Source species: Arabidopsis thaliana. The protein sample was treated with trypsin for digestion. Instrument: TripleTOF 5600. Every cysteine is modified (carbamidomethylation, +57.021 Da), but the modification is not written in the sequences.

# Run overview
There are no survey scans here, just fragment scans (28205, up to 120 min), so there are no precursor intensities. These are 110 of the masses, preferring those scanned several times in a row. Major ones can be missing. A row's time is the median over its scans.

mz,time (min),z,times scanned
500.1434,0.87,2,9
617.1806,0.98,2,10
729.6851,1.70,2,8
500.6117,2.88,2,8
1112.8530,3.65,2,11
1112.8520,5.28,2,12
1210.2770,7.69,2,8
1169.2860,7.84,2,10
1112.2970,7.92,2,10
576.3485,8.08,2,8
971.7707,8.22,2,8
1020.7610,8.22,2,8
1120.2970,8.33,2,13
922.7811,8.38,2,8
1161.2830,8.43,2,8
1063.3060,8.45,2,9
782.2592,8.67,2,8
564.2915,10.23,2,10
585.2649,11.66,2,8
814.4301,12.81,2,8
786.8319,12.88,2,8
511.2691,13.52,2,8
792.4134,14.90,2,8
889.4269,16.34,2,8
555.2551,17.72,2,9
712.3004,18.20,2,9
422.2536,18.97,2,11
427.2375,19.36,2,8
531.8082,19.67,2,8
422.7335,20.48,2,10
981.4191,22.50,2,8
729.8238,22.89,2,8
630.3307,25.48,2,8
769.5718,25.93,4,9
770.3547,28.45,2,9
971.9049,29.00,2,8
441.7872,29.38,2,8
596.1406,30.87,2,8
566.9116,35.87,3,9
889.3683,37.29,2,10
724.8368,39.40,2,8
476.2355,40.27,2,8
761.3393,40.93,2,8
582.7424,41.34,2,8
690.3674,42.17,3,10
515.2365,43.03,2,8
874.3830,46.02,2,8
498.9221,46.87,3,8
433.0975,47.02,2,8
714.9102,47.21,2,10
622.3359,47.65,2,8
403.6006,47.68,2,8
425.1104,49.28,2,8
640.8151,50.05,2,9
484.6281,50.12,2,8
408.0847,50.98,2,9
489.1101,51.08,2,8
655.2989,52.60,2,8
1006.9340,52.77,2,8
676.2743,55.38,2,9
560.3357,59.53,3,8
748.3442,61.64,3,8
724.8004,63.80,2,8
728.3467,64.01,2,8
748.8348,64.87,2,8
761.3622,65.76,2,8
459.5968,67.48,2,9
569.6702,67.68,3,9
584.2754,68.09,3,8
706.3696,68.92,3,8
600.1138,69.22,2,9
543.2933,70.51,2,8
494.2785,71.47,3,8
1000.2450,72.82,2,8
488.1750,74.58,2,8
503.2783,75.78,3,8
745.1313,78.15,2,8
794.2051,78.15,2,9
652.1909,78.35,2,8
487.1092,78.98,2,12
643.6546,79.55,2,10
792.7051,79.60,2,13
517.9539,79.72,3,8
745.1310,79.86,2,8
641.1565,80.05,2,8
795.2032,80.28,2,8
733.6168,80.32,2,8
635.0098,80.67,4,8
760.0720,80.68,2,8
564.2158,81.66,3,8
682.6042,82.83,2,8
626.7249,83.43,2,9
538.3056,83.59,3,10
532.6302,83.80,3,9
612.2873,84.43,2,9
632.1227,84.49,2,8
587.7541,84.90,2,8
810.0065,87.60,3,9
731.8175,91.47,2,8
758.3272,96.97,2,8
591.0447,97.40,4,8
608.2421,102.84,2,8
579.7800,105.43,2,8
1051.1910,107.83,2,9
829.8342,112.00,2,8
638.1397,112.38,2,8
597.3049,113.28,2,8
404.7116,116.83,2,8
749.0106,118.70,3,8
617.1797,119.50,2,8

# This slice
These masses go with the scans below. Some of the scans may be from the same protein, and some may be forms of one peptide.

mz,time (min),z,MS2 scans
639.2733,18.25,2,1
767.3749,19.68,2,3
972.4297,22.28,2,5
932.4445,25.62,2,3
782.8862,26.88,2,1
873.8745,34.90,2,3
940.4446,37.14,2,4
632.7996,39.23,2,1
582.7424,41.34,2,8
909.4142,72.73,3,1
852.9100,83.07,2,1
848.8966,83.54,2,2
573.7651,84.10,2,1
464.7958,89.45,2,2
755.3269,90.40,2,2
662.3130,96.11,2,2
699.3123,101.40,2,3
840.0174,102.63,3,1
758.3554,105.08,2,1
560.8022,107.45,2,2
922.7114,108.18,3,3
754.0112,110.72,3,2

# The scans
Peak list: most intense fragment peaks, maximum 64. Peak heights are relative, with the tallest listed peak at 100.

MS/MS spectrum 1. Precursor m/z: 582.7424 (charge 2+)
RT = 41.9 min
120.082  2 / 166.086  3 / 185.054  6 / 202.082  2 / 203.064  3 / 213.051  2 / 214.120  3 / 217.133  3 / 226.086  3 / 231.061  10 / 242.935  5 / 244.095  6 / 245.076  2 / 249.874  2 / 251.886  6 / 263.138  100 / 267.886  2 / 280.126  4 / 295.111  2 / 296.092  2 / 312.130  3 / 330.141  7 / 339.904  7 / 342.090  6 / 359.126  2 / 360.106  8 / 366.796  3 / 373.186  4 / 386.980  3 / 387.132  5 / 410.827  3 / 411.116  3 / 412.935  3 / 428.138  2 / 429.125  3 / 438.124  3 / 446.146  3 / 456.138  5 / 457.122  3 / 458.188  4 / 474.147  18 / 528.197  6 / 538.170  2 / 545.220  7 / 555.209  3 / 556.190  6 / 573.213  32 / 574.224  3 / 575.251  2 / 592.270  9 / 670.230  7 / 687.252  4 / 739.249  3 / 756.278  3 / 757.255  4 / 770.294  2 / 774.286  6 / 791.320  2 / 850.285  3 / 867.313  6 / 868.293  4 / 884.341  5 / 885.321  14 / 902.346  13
Likeliest peptide: unassigned

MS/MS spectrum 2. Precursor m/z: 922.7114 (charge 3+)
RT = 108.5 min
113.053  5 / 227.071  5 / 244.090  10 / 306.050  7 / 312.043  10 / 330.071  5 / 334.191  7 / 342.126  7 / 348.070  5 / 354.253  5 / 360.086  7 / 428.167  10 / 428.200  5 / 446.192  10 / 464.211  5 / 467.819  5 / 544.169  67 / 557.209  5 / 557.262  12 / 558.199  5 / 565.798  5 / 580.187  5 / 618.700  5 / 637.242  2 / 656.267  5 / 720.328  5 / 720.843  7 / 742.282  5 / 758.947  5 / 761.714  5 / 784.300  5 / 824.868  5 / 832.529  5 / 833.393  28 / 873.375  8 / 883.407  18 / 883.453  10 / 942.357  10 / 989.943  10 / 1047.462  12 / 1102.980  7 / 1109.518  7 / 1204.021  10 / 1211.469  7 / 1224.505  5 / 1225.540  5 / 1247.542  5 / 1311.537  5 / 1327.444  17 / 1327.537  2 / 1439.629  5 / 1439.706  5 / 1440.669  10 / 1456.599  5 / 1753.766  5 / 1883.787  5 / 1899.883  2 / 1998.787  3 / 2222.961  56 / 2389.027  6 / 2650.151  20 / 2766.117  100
Likeliest peptide: KPNPSETEPEDSKPEPSEDEPSSS[Phospho]S
Match confidence: 65%
Other candidates: KPNPSETEPEDSKPEPSEDEPSS[Phospho]SS (10%); KPNPSETEPEDSKPEPSEDEPSSSS[Phospho] (10%)
The fragments leave the site open.
Annotated peaks for the leading candidate: 360.086 (y3), 446.192 (y5-H3PO4), 544.169 (y5), 720.328 (b13++), 824.868 (b15-NH3++), 833.393 (b15++), 883.407 (b8), 942.357 (y17++), 989.943 (b18++), 1047.462 (b19++), 1102.980 (b20-H2O++), 1109.518 (b10), 1204.021 (b22++), 1247.542 (b23++), 1327.444 (y12), 2222.961 (b20), 2389.027 (b22-H2O), 2766.117 (parent)

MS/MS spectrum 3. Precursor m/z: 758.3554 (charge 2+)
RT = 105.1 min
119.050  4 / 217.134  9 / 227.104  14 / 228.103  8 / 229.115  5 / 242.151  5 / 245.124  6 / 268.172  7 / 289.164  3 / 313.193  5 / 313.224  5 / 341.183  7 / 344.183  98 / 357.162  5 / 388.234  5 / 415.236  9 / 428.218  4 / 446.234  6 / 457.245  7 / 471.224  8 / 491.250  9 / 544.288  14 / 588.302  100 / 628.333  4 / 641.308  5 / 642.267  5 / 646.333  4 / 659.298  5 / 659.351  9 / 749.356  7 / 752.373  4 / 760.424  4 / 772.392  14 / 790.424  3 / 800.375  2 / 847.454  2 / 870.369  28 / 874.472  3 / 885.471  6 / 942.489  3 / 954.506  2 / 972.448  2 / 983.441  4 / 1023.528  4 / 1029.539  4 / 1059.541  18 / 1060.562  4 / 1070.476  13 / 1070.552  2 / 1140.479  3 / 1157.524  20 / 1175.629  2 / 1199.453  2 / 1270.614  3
Likeliest peptide: ASSISSLLDSS[Phospho]VNR
Match confidence: 70%
Other candidates: ASSISSLLDS[Phospho]SVNR (30%)
The fragments leave the site open.
Annotated peaks for the leading candidate: 289.164 (y2), 341.183 (b4-H2O), 388.234 (y3), 428.218 (b5-H2O), 457.245 (y4-H3PO4), 544.288 (y5-H3PO4), 628.333 (b7-H2O), 642.267 (y5), 646.333 (b7), 659.298 (y6-H3PO4), 749.356 (parent-H2O++), 772.392 (y7-H3PO4), 870.369 (y7), 885.471 (y8-H3PO4), 983.441 (y8), 1059.541 (y10-H3PO4), 1070.476 (y9), 1140.479 (y10-NH3), 1157.524 (y10), 1270.614 (y11)

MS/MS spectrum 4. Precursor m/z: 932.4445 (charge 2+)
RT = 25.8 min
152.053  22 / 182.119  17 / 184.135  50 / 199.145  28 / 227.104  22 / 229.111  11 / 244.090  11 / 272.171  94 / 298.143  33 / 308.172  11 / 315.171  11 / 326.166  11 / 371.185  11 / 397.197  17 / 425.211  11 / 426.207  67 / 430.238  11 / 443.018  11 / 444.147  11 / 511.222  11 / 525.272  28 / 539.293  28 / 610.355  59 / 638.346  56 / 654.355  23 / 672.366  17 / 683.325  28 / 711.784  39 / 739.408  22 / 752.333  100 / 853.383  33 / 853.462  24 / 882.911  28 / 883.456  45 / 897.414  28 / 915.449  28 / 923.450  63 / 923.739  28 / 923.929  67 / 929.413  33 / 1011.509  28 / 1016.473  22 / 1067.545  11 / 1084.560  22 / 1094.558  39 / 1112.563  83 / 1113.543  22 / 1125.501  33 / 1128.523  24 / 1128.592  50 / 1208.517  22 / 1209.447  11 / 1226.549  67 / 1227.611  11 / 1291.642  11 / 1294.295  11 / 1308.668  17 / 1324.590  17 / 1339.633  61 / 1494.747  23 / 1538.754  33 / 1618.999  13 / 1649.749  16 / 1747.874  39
Likeliest peptide: VPEAQITNSATPTTT[Phospho]PR
Match confidence: 80%
Other candidates: VPEAQITNSATPT[Phospho]TTPR (10%); VPEAQITNSATPTT[Phospho]TPR (10%)
The fragments leave the site open.
Annotated peaks for the leading candidate: 227.104 (internal PE), 272.171 (y2), 298.143 (internal PEA), 326.166 (b3), 525.272 (b5), 610.355 (a6), 638.346 (b6), 654.355 (y6-H3PO4), 739.408 (b7), 752.333 (y6), 853.383 (y7), 882.911 (y16++), 883.456 (parent-H3PO4++), 923.450 (parent-H2O++), 923.929 (parent-NH3++), 1011.509 (b10), 1084.560 (a11), 1094.558 (b11-H2O), 1112.563 (b11), 1125.501 (y10), 1208.517 (y11-H2O), 1226.549 (y11), 1339.633 (y12), 1494.747 (b15-H3PO4), 1649.749 (y15-H2O)

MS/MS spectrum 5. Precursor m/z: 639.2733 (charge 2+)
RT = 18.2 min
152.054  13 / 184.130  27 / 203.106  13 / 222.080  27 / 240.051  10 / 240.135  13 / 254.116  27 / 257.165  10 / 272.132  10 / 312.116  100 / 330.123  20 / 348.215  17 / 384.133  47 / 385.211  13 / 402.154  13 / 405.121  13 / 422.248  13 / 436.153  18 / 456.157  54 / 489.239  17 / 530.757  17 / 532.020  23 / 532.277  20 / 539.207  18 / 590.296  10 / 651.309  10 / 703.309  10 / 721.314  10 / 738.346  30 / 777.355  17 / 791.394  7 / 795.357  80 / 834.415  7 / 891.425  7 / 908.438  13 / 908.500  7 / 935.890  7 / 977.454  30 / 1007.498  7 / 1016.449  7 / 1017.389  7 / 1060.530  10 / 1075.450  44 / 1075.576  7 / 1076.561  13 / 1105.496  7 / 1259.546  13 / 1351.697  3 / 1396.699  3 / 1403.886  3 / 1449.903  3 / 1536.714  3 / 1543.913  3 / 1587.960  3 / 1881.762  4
Likeliest peptide: TTS[Phospho]LGSNDFQK
Match confidence: 99%
Other candidates: none
Annotated peaks: 203.106 (b2), 385.211 (b4-H3PO4), 422.248 (y3), 489.239 (y9-H3PO4++), 590.296 (parent-H3PO4++), 651.309 (y5), 721.314 (y6-NH3), 738.346 (y6), 777.355 (y7-H2O), 795.357 (y7), 891.425 (y8-NH3), 908.438 (y8), 977.454 (y9-H3PO4), 1075.450 (y9)

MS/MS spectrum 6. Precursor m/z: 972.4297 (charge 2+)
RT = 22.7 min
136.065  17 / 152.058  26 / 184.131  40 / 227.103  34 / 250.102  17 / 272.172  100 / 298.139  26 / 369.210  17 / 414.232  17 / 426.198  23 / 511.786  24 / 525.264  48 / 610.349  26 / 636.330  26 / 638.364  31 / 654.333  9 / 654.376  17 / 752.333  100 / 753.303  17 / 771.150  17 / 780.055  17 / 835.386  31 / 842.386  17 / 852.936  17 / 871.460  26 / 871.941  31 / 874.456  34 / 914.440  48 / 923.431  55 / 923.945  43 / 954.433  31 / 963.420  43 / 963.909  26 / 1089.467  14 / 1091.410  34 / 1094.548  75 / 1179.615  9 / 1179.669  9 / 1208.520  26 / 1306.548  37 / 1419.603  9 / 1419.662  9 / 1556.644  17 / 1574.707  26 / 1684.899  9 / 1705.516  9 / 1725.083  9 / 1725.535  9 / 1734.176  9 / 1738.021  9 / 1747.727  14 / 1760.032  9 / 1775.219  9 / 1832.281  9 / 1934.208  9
Likeliest peptide: VPEAQITNSAT[Phospho]PTTT[Phospho]PR
Match confidence: 40%
Other candidates: VPEAQITNS[Phospho]ATPTTT[Phospho]PR (30%); VPEAQIT[Phospho]NSATPTTT[Phospho]PR (5%); anything else (25%)
The fragments leave the site open.
Annotated peaks for the leading candidate: 227.103 (internal PE), 272.172 (y2), 298.139 (internal PEA), 414.232 (internal AQIT), 426.198 (internal PEAQ), 525.264 (b5), 752.333 (y6), 835.386 (y7-H3PO4), 923.431 (parent-H3PO4++), 963.420 (parent-H2O++), 963.909 (parent-NH3++), 1091.410 (y9), 1094.548 (b11-H3PO4), 1208.520 (y11-H3PO4), 1419.603 (y12), 1574.707 (b15-H3PO4), 1747.727 (y15)

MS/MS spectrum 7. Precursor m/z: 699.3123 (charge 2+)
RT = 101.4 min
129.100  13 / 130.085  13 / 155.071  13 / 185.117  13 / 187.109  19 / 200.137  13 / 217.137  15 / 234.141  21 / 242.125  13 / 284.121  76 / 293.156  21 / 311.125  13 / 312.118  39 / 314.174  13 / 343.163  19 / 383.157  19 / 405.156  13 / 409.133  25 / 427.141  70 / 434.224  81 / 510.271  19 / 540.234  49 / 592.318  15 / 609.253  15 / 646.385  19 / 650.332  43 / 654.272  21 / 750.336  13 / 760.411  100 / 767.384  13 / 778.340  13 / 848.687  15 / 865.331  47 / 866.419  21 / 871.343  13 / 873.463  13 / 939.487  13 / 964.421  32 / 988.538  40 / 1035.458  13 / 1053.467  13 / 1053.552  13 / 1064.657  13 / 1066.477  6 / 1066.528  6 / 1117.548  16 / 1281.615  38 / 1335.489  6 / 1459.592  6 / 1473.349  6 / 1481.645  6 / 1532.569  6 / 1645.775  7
Likeliest peptide: [Acetyl]-AS[Phospho]EDLNIVAESK
Match confidence: 99%
Other candidates: none
Annotated peaks: 130.085 (y1-NH3), 234.141 (y2), 312.118 (b3-H3PO4), 343.163 (internal DLN), 427.141 (b4-H3PO4), 434.224 (y4), 540.234 (b5-H3PO4), 646.385 (y6), 650.332 (parent-H3PO4++), 654.272 (b6-H3PO4), 760.411 (y7), 865.331 (b7), 866.419 (b8-H3PO4), 964.421 (b8), 988.538 (y9), 1035.458 (b9)

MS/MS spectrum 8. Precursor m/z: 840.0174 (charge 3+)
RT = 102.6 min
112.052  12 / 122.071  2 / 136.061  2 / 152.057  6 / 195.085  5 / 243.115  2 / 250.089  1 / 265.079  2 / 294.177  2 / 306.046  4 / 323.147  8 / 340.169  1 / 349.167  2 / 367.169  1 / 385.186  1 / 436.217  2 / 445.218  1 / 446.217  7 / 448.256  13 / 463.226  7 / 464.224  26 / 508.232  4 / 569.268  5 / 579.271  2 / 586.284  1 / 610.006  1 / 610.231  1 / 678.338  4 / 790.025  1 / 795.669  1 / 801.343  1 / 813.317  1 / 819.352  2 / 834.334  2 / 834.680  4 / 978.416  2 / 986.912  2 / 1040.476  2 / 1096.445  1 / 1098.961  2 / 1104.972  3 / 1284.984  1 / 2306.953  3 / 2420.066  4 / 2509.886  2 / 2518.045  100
Likeliest peptide: GHQNAAVSENQNHDDGAASS[Phospho]PGFK
Match confidence: 75%
Other candidates: GHQNAAVSENQNHDDGAAS[Phospho]SPGFK (10%); anything else (15%)
The fragments leave the site open.
Annotated peaks for the leading candidate: 195.085 (b2), 294.177 (y2), 323.147 (b3), 448.256 (y4), 508.232 (b5), 579.271 (b6), 678.338 (b7), 834.334 (parent-NH3+++), 986.912 (b20-H3PO4++), 2306.953 (y22-NH3), 2518.045 (parent)

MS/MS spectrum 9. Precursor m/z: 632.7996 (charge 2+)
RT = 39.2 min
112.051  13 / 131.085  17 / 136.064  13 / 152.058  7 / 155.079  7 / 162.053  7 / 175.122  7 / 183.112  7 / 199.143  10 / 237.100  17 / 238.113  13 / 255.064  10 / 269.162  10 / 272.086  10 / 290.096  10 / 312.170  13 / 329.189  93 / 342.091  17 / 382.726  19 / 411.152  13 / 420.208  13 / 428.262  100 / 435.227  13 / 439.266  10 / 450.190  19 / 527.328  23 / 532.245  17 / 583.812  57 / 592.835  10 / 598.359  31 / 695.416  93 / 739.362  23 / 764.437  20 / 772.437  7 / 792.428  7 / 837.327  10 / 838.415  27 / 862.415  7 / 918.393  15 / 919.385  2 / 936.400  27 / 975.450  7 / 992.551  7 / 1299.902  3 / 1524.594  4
Likeliest peptide: SSDLS[Phospho]PAVVPGR
Match confidence: 99%
Other candidates: none
Annotated peaks: 155.079 (internal PG), 175.122 (y1), 199.143 (internal VV), 272.086 (b3-H2O), 290.096 (b3), 312.170 (y3-NH3), 329.189 (y3), 382.726 (y8-H3PO4++), 428.262 (y4), 439.266 (y9-H3PO4++), 527.328 (y5), 583.812 (parent-H3PO4++), 598.359 (y6), 695.416 (y7), 739.362 (b8-H3PO4), 764.437 (y8-H3PO4), 837.327 (b8), 838.415 (b9-H3PO4), 862.415 (y8), 918.393 (b9-H2O), 936.400 (b9), 992.551 (y10-H3PO4)

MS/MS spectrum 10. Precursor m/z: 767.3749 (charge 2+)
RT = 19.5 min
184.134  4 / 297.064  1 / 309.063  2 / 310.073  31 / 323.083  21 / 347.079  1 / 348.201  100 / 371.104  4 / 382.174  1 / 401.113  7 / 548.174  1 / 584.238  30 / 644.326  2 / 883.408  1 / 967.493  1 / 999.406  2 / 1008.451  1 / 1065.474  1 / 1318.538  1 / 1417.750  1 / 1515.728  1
Likeliest peptide: QVLQGPSATVNS[Phospho]PR
Match confidence: 45%
Other candidates: QVLQGPS[Phospho]ATVNSPR (10%); QVLQGPSAT[Phospho]VNSPR (5%); anything else (40%)
The fragments leave the site open.
Annotated peaks for the leading candidate: 967.493 (y10-H3PO4), 1008.451 (y9), 1065.474 (y10)

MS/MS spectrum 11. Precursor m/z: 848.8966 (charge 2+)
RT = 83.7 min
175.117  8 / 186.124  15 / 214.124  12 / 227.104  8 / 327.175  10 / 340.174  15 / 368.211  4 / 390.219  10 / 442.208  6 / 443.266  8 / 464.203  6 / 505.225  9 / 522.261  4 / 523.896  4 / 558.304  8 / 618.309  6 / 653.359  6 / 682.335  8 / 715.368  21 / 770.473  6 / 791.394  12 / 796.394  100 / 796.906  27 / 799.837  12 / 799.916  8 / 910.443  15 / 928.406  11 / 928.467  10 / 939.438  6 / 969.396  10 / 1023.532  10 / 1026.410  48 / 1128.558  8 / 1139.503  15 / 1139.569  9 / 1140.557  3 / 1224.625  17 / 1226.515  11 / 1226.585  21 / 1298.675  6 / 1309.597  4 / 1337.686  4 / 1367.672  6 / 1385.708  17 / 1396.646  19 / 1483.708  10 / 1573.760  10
Likeliest peptide: NVSGLSIGSS[Phospho]PLDSQR
Match confidence: 85%
Other candidates: NVSGLSIGS[Phospho]SPLDSQR (15%)
The fragments leave the site open.
Annotated peaks for the leading candidate: 175.117 (y1), 186.124 (a2), 505.225 (y4), 618.309 (y5), 653.359 (b7-H2O), 715.368 (y6), 799.916 (parent-H3PO4++), 928.467 (y9-H3PO4), 969.396 (y8), 1026.410 (y9), 1128.558 (y11-H3PO4), 1139.503 (y10), 1226.515 (y11), 1298.675 (y13-H3PO4), 1385.708 (y14-H3PO4), 1396.646 (y13), 1483.708 (y14)

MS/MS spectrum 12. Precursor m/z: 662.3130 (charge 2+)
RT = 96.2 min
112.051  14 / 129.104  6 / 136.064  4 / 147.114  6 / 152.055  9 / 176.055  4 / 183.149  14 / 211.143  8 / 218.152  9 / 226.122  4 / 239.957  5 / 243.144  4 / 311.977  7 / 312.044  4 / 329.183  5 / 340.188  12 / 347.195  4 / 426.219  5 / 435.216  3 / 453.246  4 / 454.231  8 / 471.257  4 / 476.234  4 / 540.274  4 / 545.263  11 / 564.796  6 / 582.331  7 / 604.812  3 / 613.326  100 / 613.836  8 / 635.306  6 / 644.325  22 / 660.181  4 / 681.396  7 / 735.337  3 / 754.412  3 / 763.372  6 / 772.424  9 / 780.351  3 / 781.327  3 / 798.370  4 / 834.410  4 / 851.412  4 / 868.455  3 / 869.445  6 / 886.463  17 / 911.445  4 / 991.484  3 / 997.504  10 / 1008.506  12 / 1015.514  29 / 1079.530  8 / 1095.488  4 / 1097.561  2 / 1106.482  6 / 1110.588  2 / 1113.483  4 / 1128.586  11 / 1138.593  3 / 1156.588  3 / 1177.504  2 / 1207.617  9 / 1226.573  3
Likeliest peptide: PLENKVS[Phospho]EEAK
Match confidence: 99%
Other candidates: none
Annotated peaks: 129.104 (y1-H2O), 147.114 (y1), 183.149 (a2), 211.143 (b2), 218.152 (y2), 329.183 (y3-H2O), 340.188 (b3), 347.195 (y3), 454.231 (b4), 471.257 (internal ENKV), 476.234 (y4), 540.274 (b10-H3PO4++), 545.263 (y5-H3PO4), 564.796 (y10-H3PO4++), 582.331 (b5), 613.326 (parent-H3PO4++), 644.325 (y6-H3PO4), 681.396 (b6), 772.424 (y7-H3PO4), 886.463 (y8-H3PO4), 1008.506 (b9-H3PO4), 1015.514 (y9-H3PO4), 1079.530 (b10-H3PO4), 1095.488 (y9-H2O), 1106.482 (b9), 1113.483 (y9), 1128.586 (y10-H3PO4), 1177.504 (b10), 1226.573 (y10)

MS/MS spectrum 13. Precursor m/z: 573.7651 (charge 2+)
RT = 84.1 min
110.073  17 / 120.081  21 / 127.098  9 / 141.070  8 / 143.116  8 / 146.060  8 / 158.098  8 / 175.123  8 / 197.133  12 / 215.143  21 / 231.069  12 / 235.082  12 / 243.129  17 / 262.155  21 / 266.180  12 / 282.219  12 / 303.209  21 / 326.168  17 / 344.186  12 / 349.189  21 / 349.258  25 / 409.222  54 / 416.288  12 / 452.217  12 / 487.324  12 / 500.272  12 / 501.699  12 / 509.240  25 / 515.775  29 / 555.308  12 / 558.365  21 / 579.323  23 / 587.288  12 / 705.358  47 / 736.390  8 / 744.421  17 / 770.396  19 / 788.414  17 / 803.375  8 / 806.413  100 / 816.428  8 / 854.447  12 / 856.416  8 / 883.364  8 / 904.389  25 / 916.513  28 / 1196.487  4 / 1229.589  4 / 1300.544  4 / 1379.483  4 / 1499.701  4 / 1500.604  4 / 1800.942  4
Likeliest peptide: EITGS[Phospho]GIFSR
Match confidence: 95%
Other candidates: none
Annotated peaks: 120.081 (imm F), 215.143 (a2), 262.155 (y2), 326.168 (b3-H2O), 344.186 (b3), 409.222 (y3), 509.240 (y9++), 579.323 (y5), 705.358 (y7-H3PO4), 806.413 (y8-H3PO4), 904.389 (y8)

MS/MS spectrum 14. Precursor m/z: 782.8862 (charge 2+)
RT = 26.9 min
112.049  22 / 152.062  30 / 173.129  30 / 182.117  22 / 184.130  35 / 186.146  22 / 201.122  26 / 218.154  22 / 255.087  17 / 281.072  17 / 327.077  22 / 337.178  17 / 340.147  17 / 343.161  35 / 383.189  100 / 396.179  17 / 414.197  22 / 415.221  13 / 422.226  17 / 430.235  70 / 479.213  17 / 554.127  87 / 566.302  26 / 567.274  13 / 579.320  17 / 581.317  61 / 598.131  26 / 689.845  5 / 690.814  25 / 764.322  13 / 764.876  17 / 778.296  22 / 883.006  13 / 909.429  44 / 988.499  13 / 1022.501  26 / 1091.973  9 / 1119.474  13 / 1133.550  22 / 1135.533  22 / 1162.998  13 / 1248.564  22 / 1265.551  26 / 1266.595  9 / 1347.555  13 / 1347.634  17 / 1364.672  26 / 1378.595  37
Likeliest peptide: SLVDQLNNNHPDAK
Match confidence: 90%
Other candidates: none
Annotated peaks: 173.129 (a2), 201.122 (b2), 218.154 (y2), 343.161 (internal VDQ), 415.221 (b4), 430.235 (y4), 567.274 (y10-NH3++), 909.429 (y8), 1022.501 (y9), 1133.550 (y10-NH3), 1135.533 (b10), 1248.564 (y11-NH3), 1347.634 (b12), 1364.672 (y12)

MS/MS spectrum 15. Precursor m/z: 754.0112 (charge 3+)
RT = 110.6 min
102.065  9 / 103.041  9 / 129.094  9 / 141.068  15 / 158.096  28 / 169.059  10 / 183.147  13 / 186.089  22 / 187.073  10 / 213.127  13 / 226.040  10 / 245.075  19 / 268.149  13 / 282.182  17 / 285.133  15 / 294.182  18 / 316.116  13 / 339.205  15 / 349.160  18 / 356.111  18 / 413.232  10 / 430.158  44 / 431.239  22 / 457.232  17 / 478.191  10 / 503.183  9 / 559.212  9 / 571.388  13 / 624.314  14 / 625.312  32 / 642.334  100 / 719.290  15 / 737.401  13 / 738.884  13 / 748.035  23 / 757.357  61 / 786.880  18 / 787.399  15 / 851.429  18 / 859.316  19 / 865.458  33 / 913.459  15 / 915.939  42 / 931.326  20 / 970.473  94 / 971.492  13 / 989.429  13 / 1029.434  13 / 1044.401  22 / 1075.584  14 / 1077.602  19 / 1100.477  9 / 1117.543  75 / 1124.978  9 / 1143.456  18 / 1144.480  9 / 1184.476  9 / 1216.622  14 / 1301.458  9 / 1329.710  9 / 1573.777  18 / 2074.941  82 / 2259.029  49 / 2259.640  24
Likeliest peptide: NADEEEGGELVFGGVDPNHFK
Match confidence: 99%
Other candidates: none
Annotated peaks: 169.059 (b2-NH3), 186.089 (b2), 187.073 (internal AD), 245.075 (internal DE), 285.133 (internal HF), 294.182 (y2), 316.116 (internal ADE), 349.160 (internal PNH), 413.232 (y3-H2O), 430.158 (b4), 431.239 (y3), 457.232 (y8++), 625.312 (y5-NH3), 642.334 (y5), 757.357 (y6), 786.880 (y15++), 851.429 (y16++), 913.459 (y8), 915.939 (y17++), 931.326 (b9), 970.473 (y9), 1044.401 (b10), 1117.543 (y10), 1216.622 (y11), 1329.710 (y12), 2074.941 (y19)

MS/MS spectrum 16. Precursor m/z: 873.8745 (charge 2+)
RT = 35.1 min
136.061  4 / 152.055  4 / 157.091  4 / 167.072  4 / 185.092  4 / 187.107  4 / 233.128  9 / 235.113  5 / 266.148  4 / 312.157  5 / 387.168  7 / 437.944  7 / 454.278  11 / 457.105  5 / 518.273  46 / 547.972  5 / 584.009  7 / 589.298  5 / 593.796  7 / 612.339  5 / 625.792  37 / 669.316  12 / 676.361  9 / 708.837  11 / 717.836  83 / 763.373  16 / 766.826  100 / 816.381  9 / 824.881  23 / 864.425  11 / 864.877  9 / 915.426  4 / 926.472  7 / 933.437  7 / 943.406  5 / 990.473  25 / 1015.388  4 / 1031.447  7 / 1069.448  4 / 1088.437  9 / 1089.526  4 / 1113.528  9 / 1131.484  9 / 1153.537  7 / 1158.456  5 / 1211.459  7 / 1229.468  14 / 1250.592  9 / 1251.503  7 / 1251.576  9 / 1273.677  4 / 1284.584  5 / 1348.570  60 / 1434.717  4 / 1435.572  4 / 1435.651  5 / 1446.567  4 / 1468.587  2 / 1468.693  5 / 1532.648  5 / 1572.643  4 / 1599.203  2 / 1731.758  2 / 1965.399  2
Likeliest peptide: DVPSPYGS[Phospho]TSSAPVM[Oxidation]R
Match confidence: 95%
Other candidates: none
Annotated peaks: 185.092 (internal PS), 187.107 (a2), 312.157 (b3), 454.278 (y4-CH4SO), 518.273 (y4), 625.792 (y12-H3PO4++), 669.316 (y13-H3PO4++), 717.836 (y14-H3PO4++), 763.373 (y7), 766.826 (y14++), 824.881 (parent-H3PO4++), 864.425 (y8), 864.877 (parent-H2O++), 933.437 (y9-H3PO4), 990.473 (y10-H3PO4), 1088.437 (y10), 1131.484 (b12-H3PO4), 1153.537 (y11-H3PO4), 1158.456 (b11), 1211.459 (b12-H2O), 1229.468 (b12), 1250.592 (y12-H3PO4), 1251.503 (y11), 1348.570 (y12), 1435.572 (y13), 1532.648 (y14), 1572.643 (b15)

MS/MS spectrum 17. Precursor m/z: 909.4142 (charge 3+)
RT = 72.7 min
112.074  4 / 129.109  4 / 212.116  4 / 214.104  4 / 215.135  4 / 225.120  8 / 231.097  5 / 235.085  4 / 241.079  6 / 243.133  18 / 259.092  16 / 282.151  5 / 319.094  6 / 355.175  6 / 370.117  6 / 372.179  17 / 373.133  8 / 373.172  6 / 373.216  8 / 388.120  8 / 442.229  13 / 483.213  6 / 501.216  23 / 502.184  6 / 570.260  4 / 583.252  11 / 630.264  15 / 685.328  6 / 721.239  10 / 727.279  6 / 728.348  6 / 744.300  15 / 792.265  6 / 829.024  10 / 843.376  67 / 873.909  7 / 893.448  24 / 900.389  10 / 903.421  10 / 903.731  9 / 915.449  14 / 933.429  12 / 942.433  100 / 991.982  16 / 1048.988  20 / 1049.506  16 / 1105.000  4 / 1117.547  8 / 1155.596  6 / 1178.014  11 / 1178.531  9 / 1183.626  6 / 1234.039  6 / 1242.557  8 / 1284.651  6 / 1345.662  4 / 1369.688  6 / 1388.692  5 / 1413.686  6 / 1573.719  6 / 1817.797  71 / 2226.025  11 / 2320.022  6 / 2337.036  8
Likeliest peptide: [Acetyl]-SIEEENVPTTVDSGAADTTVKS[Phospho]PEK
Match confidence: 85%
Other candidates: anything else (15%)
Annotated peaks: 225.120 (b2-H2O), 231.097 (internal EE-CO), 243.133 (b2), 259.092 (internal EE), 372.179 (b3), 373.133 (internal EEN), 442.229 (y4-H3PO4), 483.213 (b4-H2O), 501.216 (b4), 630.264 (b5), 727.279 (b6-NH3), 744.300 (b6), 843.376 (b7), 893.448 (y18-H3PO4++), 903.421 (parent-H2O+++), 903.731 (parent-NH3+++), 933.429 (y18-H2O++), 942.433 (y18++), 991.982 (y19++), 1048.988 (y20++), 1105.000 (y21-NH3++), 1178.014 (y22++), 1234.039 (y23-NH3++), 1242.557 (y23++), 2226.025 (y21), 2337.036 (b22-NH3)

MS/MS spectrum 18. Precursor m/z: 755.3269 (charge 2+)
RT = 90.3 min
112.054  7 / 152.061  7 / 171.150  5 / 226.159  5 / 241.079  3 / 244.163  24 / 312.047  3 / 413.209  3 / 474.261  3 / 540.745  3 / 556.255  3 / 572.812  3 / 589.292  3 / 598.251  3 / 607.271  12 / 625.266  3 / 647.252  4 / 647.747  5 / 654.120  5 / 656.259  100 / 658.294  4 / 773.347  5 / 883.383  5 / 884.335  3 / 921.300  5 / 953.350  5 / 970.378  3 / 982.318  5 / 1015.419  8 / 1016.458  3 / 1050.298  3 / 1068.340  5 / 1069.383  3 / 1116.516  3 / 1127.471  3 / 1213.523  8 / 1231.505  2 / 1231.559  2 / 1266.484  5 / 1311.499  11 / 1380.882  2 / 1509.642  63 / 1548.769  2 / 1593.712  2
Likeliest peptide: VVPTNQDS[Phospho]DTEPK
Match confidence: 90%
Other candidates: none
Annotated peaks: 171.150 (a2), 244.163 (y2), 474.261 (y4), 589.292 (y5), 607.271 (y11-H3PO4++), 647.252 (y11-H2O++), 647.747 (y11-NH3++), 656.259 (y11++), 658.294 (y6-H3PO4), 773.347 (y7-H3PO4), 1015.419 (y9-H3PO4), 1213.523 (y11-H3PO4), 1266.484 (b11), 1311.499 (y11), 1509.642 (parent)

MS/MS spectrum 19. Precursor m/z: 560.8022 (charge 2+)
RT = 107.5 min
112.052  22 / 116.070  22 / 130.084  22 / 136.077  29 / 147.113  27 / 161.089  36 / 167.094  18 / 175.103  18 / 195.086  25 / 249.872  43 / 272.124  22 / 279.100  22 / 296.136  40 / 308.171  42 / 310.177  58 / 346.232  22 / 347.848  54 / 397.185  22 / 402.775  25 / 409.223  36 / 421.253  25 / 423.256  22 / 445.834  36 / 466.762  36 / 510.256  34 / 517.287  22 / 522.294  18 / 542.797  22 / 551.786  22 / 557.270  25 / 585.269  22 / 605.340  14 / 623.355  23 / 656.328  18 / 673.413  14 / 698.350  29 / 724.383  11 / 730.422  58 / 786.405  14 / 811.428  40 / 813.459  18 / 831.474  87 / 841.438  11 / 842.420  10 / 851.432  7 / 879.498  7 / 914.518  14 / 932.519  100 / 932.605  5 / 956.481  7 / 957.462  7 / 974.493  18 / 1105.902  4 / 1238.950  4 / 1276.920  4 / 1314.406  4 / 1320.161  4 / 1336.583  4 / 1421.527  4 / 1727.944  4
Likeliest peptide: STTTGHLIYK
Match confidence: 99%
Other candidates: none
Annotated peaks: 130.084 (y1-NH3), 136.077 (imm Y), 147.113 (y1), 161.089 (a2), 167.094 (internal GH-CO), 195.086 (internal GH), 272.124 (b3-H2O), 296.136 (internal TGH), 308.171 (internal GHL), 310.177 (y2), 397.185 (internal TTGH), 421.253 (internal GHLI), 423.256 (y3), 466.762 (y8++), 517.287 (y9++), 557.270 (a6), 585.269 (b6), 673.413 (y5), 698.350 (b7), 730.422 (y6), 811.428 (b8), 813.459 (y7-H2O), 831.474 (y7), 914.518 (y8-H2O), 932.519 (y8), 956.481 (b9-H2O), 974.493 (b9)

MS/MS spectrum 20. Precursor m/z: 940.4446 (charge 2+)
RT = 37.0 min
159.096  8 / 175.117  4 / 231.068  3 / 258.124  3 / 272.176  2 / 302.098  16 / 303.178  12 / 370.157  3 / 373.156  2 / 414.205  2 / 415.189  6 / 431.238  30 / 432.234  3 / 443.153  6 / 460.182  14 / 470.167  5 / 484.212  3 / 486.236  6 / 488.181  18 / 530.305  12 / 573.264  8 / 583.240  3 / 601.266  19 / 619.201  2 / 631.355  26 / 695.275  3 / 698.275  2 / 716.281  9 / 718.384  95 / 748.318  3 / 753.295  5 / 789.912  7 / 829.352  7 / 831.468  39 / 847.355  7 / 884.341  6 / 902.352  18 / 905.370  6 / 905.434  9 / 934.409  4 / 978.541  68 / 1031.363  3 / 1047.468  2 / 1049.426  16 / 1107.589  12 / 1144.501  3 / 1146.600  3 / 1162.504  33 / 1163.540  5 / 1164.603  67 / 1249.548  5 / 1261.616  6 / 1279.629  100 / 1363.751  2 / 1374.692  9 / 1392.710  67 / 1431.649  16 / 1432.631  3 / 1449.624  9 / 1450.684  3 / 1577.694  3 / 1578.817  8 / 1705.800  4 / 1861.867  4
Likeliest peptide: DDAWLDGEFISTVQQR
Match confidence: 99%
Other candidates: none
Annotated peaks: 175.117 (y1), 258.124 (internal AW), 302.098 (b3), 303.178 (y2), 414.205 (y3-NH3), 431.238 (y3), 460.182 (a4), 470.167 (b4-H2O), 486.236 (internal DAWL), 488.181 (b4), 530.305 (y4), 573.264 (a5), 583.240 (b5-H2O), 601.266 (b5), 631.355 (y5), 698.275 (b6-H2O), 716.281 (b6), 718.384 (y6), 789.912 (y13++), 831.468 (y7), 884.341 (b8-H2O), 902.352 (b8), 978.541 (y8), 1049.426 (b9), 1107.589 (y9), 1144.501 (b10-H2O), 1146.600 (y10-H2O), 1162.504 (b10), 1164.603 (y10), 1249.548 (b11), 1261.616 (y11-H2O), 1279.629 (y11), 1374.692 (y12-H2O), 1392.710 (y12), 1431.649 (b13-H2O), 1577.694 (b14), 1578.817 (y13), 1705.800 (b15)

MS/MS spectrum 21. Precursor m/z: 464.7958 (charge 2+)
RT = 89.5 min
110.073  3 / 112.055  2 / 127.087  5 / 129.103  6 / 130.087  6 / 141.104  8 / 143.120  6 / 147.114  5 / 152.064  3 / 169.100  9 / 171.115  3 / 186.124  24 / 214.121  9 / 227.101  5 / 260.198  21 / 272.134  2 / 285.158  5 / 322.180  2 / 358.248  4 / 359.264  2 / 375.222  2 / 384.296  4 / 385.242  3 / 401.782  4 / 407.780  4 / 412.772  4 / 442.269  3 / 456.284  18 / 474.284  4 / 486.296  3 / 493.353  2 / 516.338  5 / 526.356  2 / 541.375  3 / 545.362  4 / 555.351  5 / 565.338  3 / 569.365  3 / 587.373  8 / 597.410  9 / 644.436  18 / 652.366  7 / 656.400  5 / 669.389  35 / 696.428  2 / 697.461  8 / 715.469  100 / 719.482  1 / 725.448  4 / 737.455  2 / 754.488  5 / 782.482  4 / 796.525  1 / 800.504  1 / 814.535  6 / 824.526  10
Likeliest peptide: NVAVK[Trimethyl]DLK
Match confidence: 90%
Other candidates: none
Annotated peaks: 129.103 (y1-H2O), 130.087 (y1-NH3), 143.120 (internal VA-CO), 147.114 (y1), 171.115 (internal VA), 186.124 (a2), 214.121 (b2), 260.198 (y2), 285.158 (b3), 375.222 (y3), 407.780 (y7++), 456.284 (parent-NH3++), 545.362 (y4), 644.436 (y5), 652.366 (b6-NH3), 669.389 (b6), 697.461 (y6-H2O), 715.469 (y6), 754.488 (a7), 782.482 (b7), 796.525 (y7-H2O), 814.535 (y7)

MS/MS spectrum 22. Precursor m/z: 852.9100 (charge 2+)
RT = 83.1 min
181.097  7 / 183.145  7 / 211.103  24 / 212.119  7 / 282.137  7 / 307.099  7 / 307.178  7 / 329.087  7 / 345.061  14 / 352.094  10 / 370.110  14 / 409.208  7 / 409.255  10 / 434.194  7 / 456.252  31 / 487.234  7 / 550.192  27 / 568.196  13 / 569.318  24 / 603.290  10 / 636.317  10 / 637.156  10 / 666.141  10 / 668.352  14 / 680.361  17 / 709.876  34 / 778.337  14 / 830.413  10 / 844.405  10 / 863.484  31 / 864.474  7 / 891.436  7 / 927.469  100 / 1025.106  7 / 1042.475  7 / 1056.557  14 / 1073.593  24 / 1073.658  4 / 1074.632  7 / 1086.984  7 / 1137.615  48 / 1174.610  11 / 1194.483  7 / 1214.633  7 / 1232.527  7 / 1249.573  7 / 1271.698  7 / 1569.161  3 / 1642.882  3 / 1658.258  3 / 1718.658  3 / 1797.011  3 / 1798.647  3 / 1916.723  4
Likeliest peptide: STT[Phospho]PTPIPNLM[Oxidation]PPSR
Match confidence: 70%
Other candidates: anything else (30%)
Annotated peaks: 352.094 (b3-H2O), 456.252 (y4), 550.192 (b5-H2O), 568.196 (b5), 569.318 (y10++), 603.290 (y5), 668.352 (y12++), 680.361 (b7-H3PO4), 709.876 (y13-H3PO4++), 778.337 (b7), 830.413 (y7), 844.405 (parent-NH3++), 927.469 (y8), 1137.615 (y10), 1232.527 (b11-NH3), 1249.573 (b11)

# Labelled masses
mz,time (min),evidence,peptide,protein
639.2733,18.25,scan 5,TTS[Phospho]LGSNDFQK,non-specific serine/threonine protein kinase (A0A7G2FDB0)
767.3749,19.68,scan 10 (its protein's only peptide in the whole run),QVLQGPSATVNS[Phospho]PR (only a guess),"EIF4G, if the peptide is right (rests on one peptide)"
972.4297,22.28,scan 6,VPEAQITNSAT[Phospho]PTTT[Phospho]PR (only a guess),"SAP domain-containing protein (A0A178V0X9), if the peptide is right"
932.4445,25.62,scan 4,VPEAQITNSATPTTT[Phospho]PR (site uncertain),SAP domain-containing protein (A0A178V0X9)
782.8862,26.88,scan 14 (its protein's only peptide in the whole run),SLVDQLNNNHPDAK,At1g29670 (rests on one peptide)
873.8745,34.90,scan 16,DVPSPYGS[Phospho]TSSAPVM[Oxidation]R,AT4g05150/C17L7_70 (Q940N7)
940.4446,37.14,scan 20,DDAWLDGEFISTVQQR,MDH1
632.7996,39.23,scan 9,SSDLS[Phospho]PAVVPGR,NUA
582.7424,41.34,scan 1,unknown,-
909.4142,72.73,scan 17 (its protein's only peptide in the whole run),[Acetyl]-SIEEENVPTTVDSGAADTTVKS[Phospho]PEK,At2g30620 (rests on one peptide)
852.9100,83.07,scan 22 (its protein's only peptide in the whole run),STT[Phospho]PTPIPNLM[Oxidation]PPSR (uncertain),"SCD2, if the peptide is right (rests on one peptide)"
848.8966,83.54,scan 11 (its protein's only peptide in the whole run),NVSGLSIGSS[Phospho]PLDSQR (site uncertain),OCEL domain-containing protein (Q9LU30) (rests on one peptide)
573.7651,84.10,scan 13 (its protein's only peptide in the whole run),EITGS[Phospho]GIFSR,N-lysine methyltransferase (F4IA48) (rests on one peptide)
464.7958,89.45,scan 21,NVAVK[Trimethyl]DLK,A1
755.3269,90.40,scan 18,VVPTNQDS[Phospho]DTEPK,Neurofilament protein-like protein (F4J9K9)
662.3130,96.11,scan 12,PLENKVS[Phospho]EEAK,Neurofilament protein-like protein (F4J9K9)
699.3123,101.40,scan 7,[Acetyl]-AS[Phospho]EDLNIVAESK,WDL4
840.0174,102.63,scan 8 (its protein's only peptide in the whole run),GHQNAAVSENQNHDDGAASS[Phospho]PGFK (site uncertain),HPD (rests on one peptide)
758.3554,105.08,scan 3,ASSISSLLDSS[Phospho]VNR (site uncertain),AT4g05150/C17L7_70 (Q940N7)
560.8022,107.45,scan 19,STTTGHLIYK,A1
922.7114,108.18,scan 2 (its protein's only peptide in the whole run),KPNPSETEPEDSKPEPSEDEPSSS[Phospho]S (site uncertain),PPC4-2 (rests on one peptide)
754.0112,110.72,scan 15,NADEEEGGELVFGGVDPNHFK,APA1

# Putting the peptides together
- Scans 3 and 16: 2 peptides of AT4g05150/C17L7_70 (At4g05150, Q940N7). These scans cover residues 175-188 and 274-289 of its 477 residues.
- Scans 12 and 18: 2 peptides of Neurofilament protein-like protein (At3g05900, F4J9K9). These scans cover residues 16-26 and 493-505 of its 673 residues.
- Scans 19 and 21: 2 peptides of Elongation factor 1-alpha 1 (A1, P0DH99). These scans cover residues 21-30 and 302-309 of its 449 residues.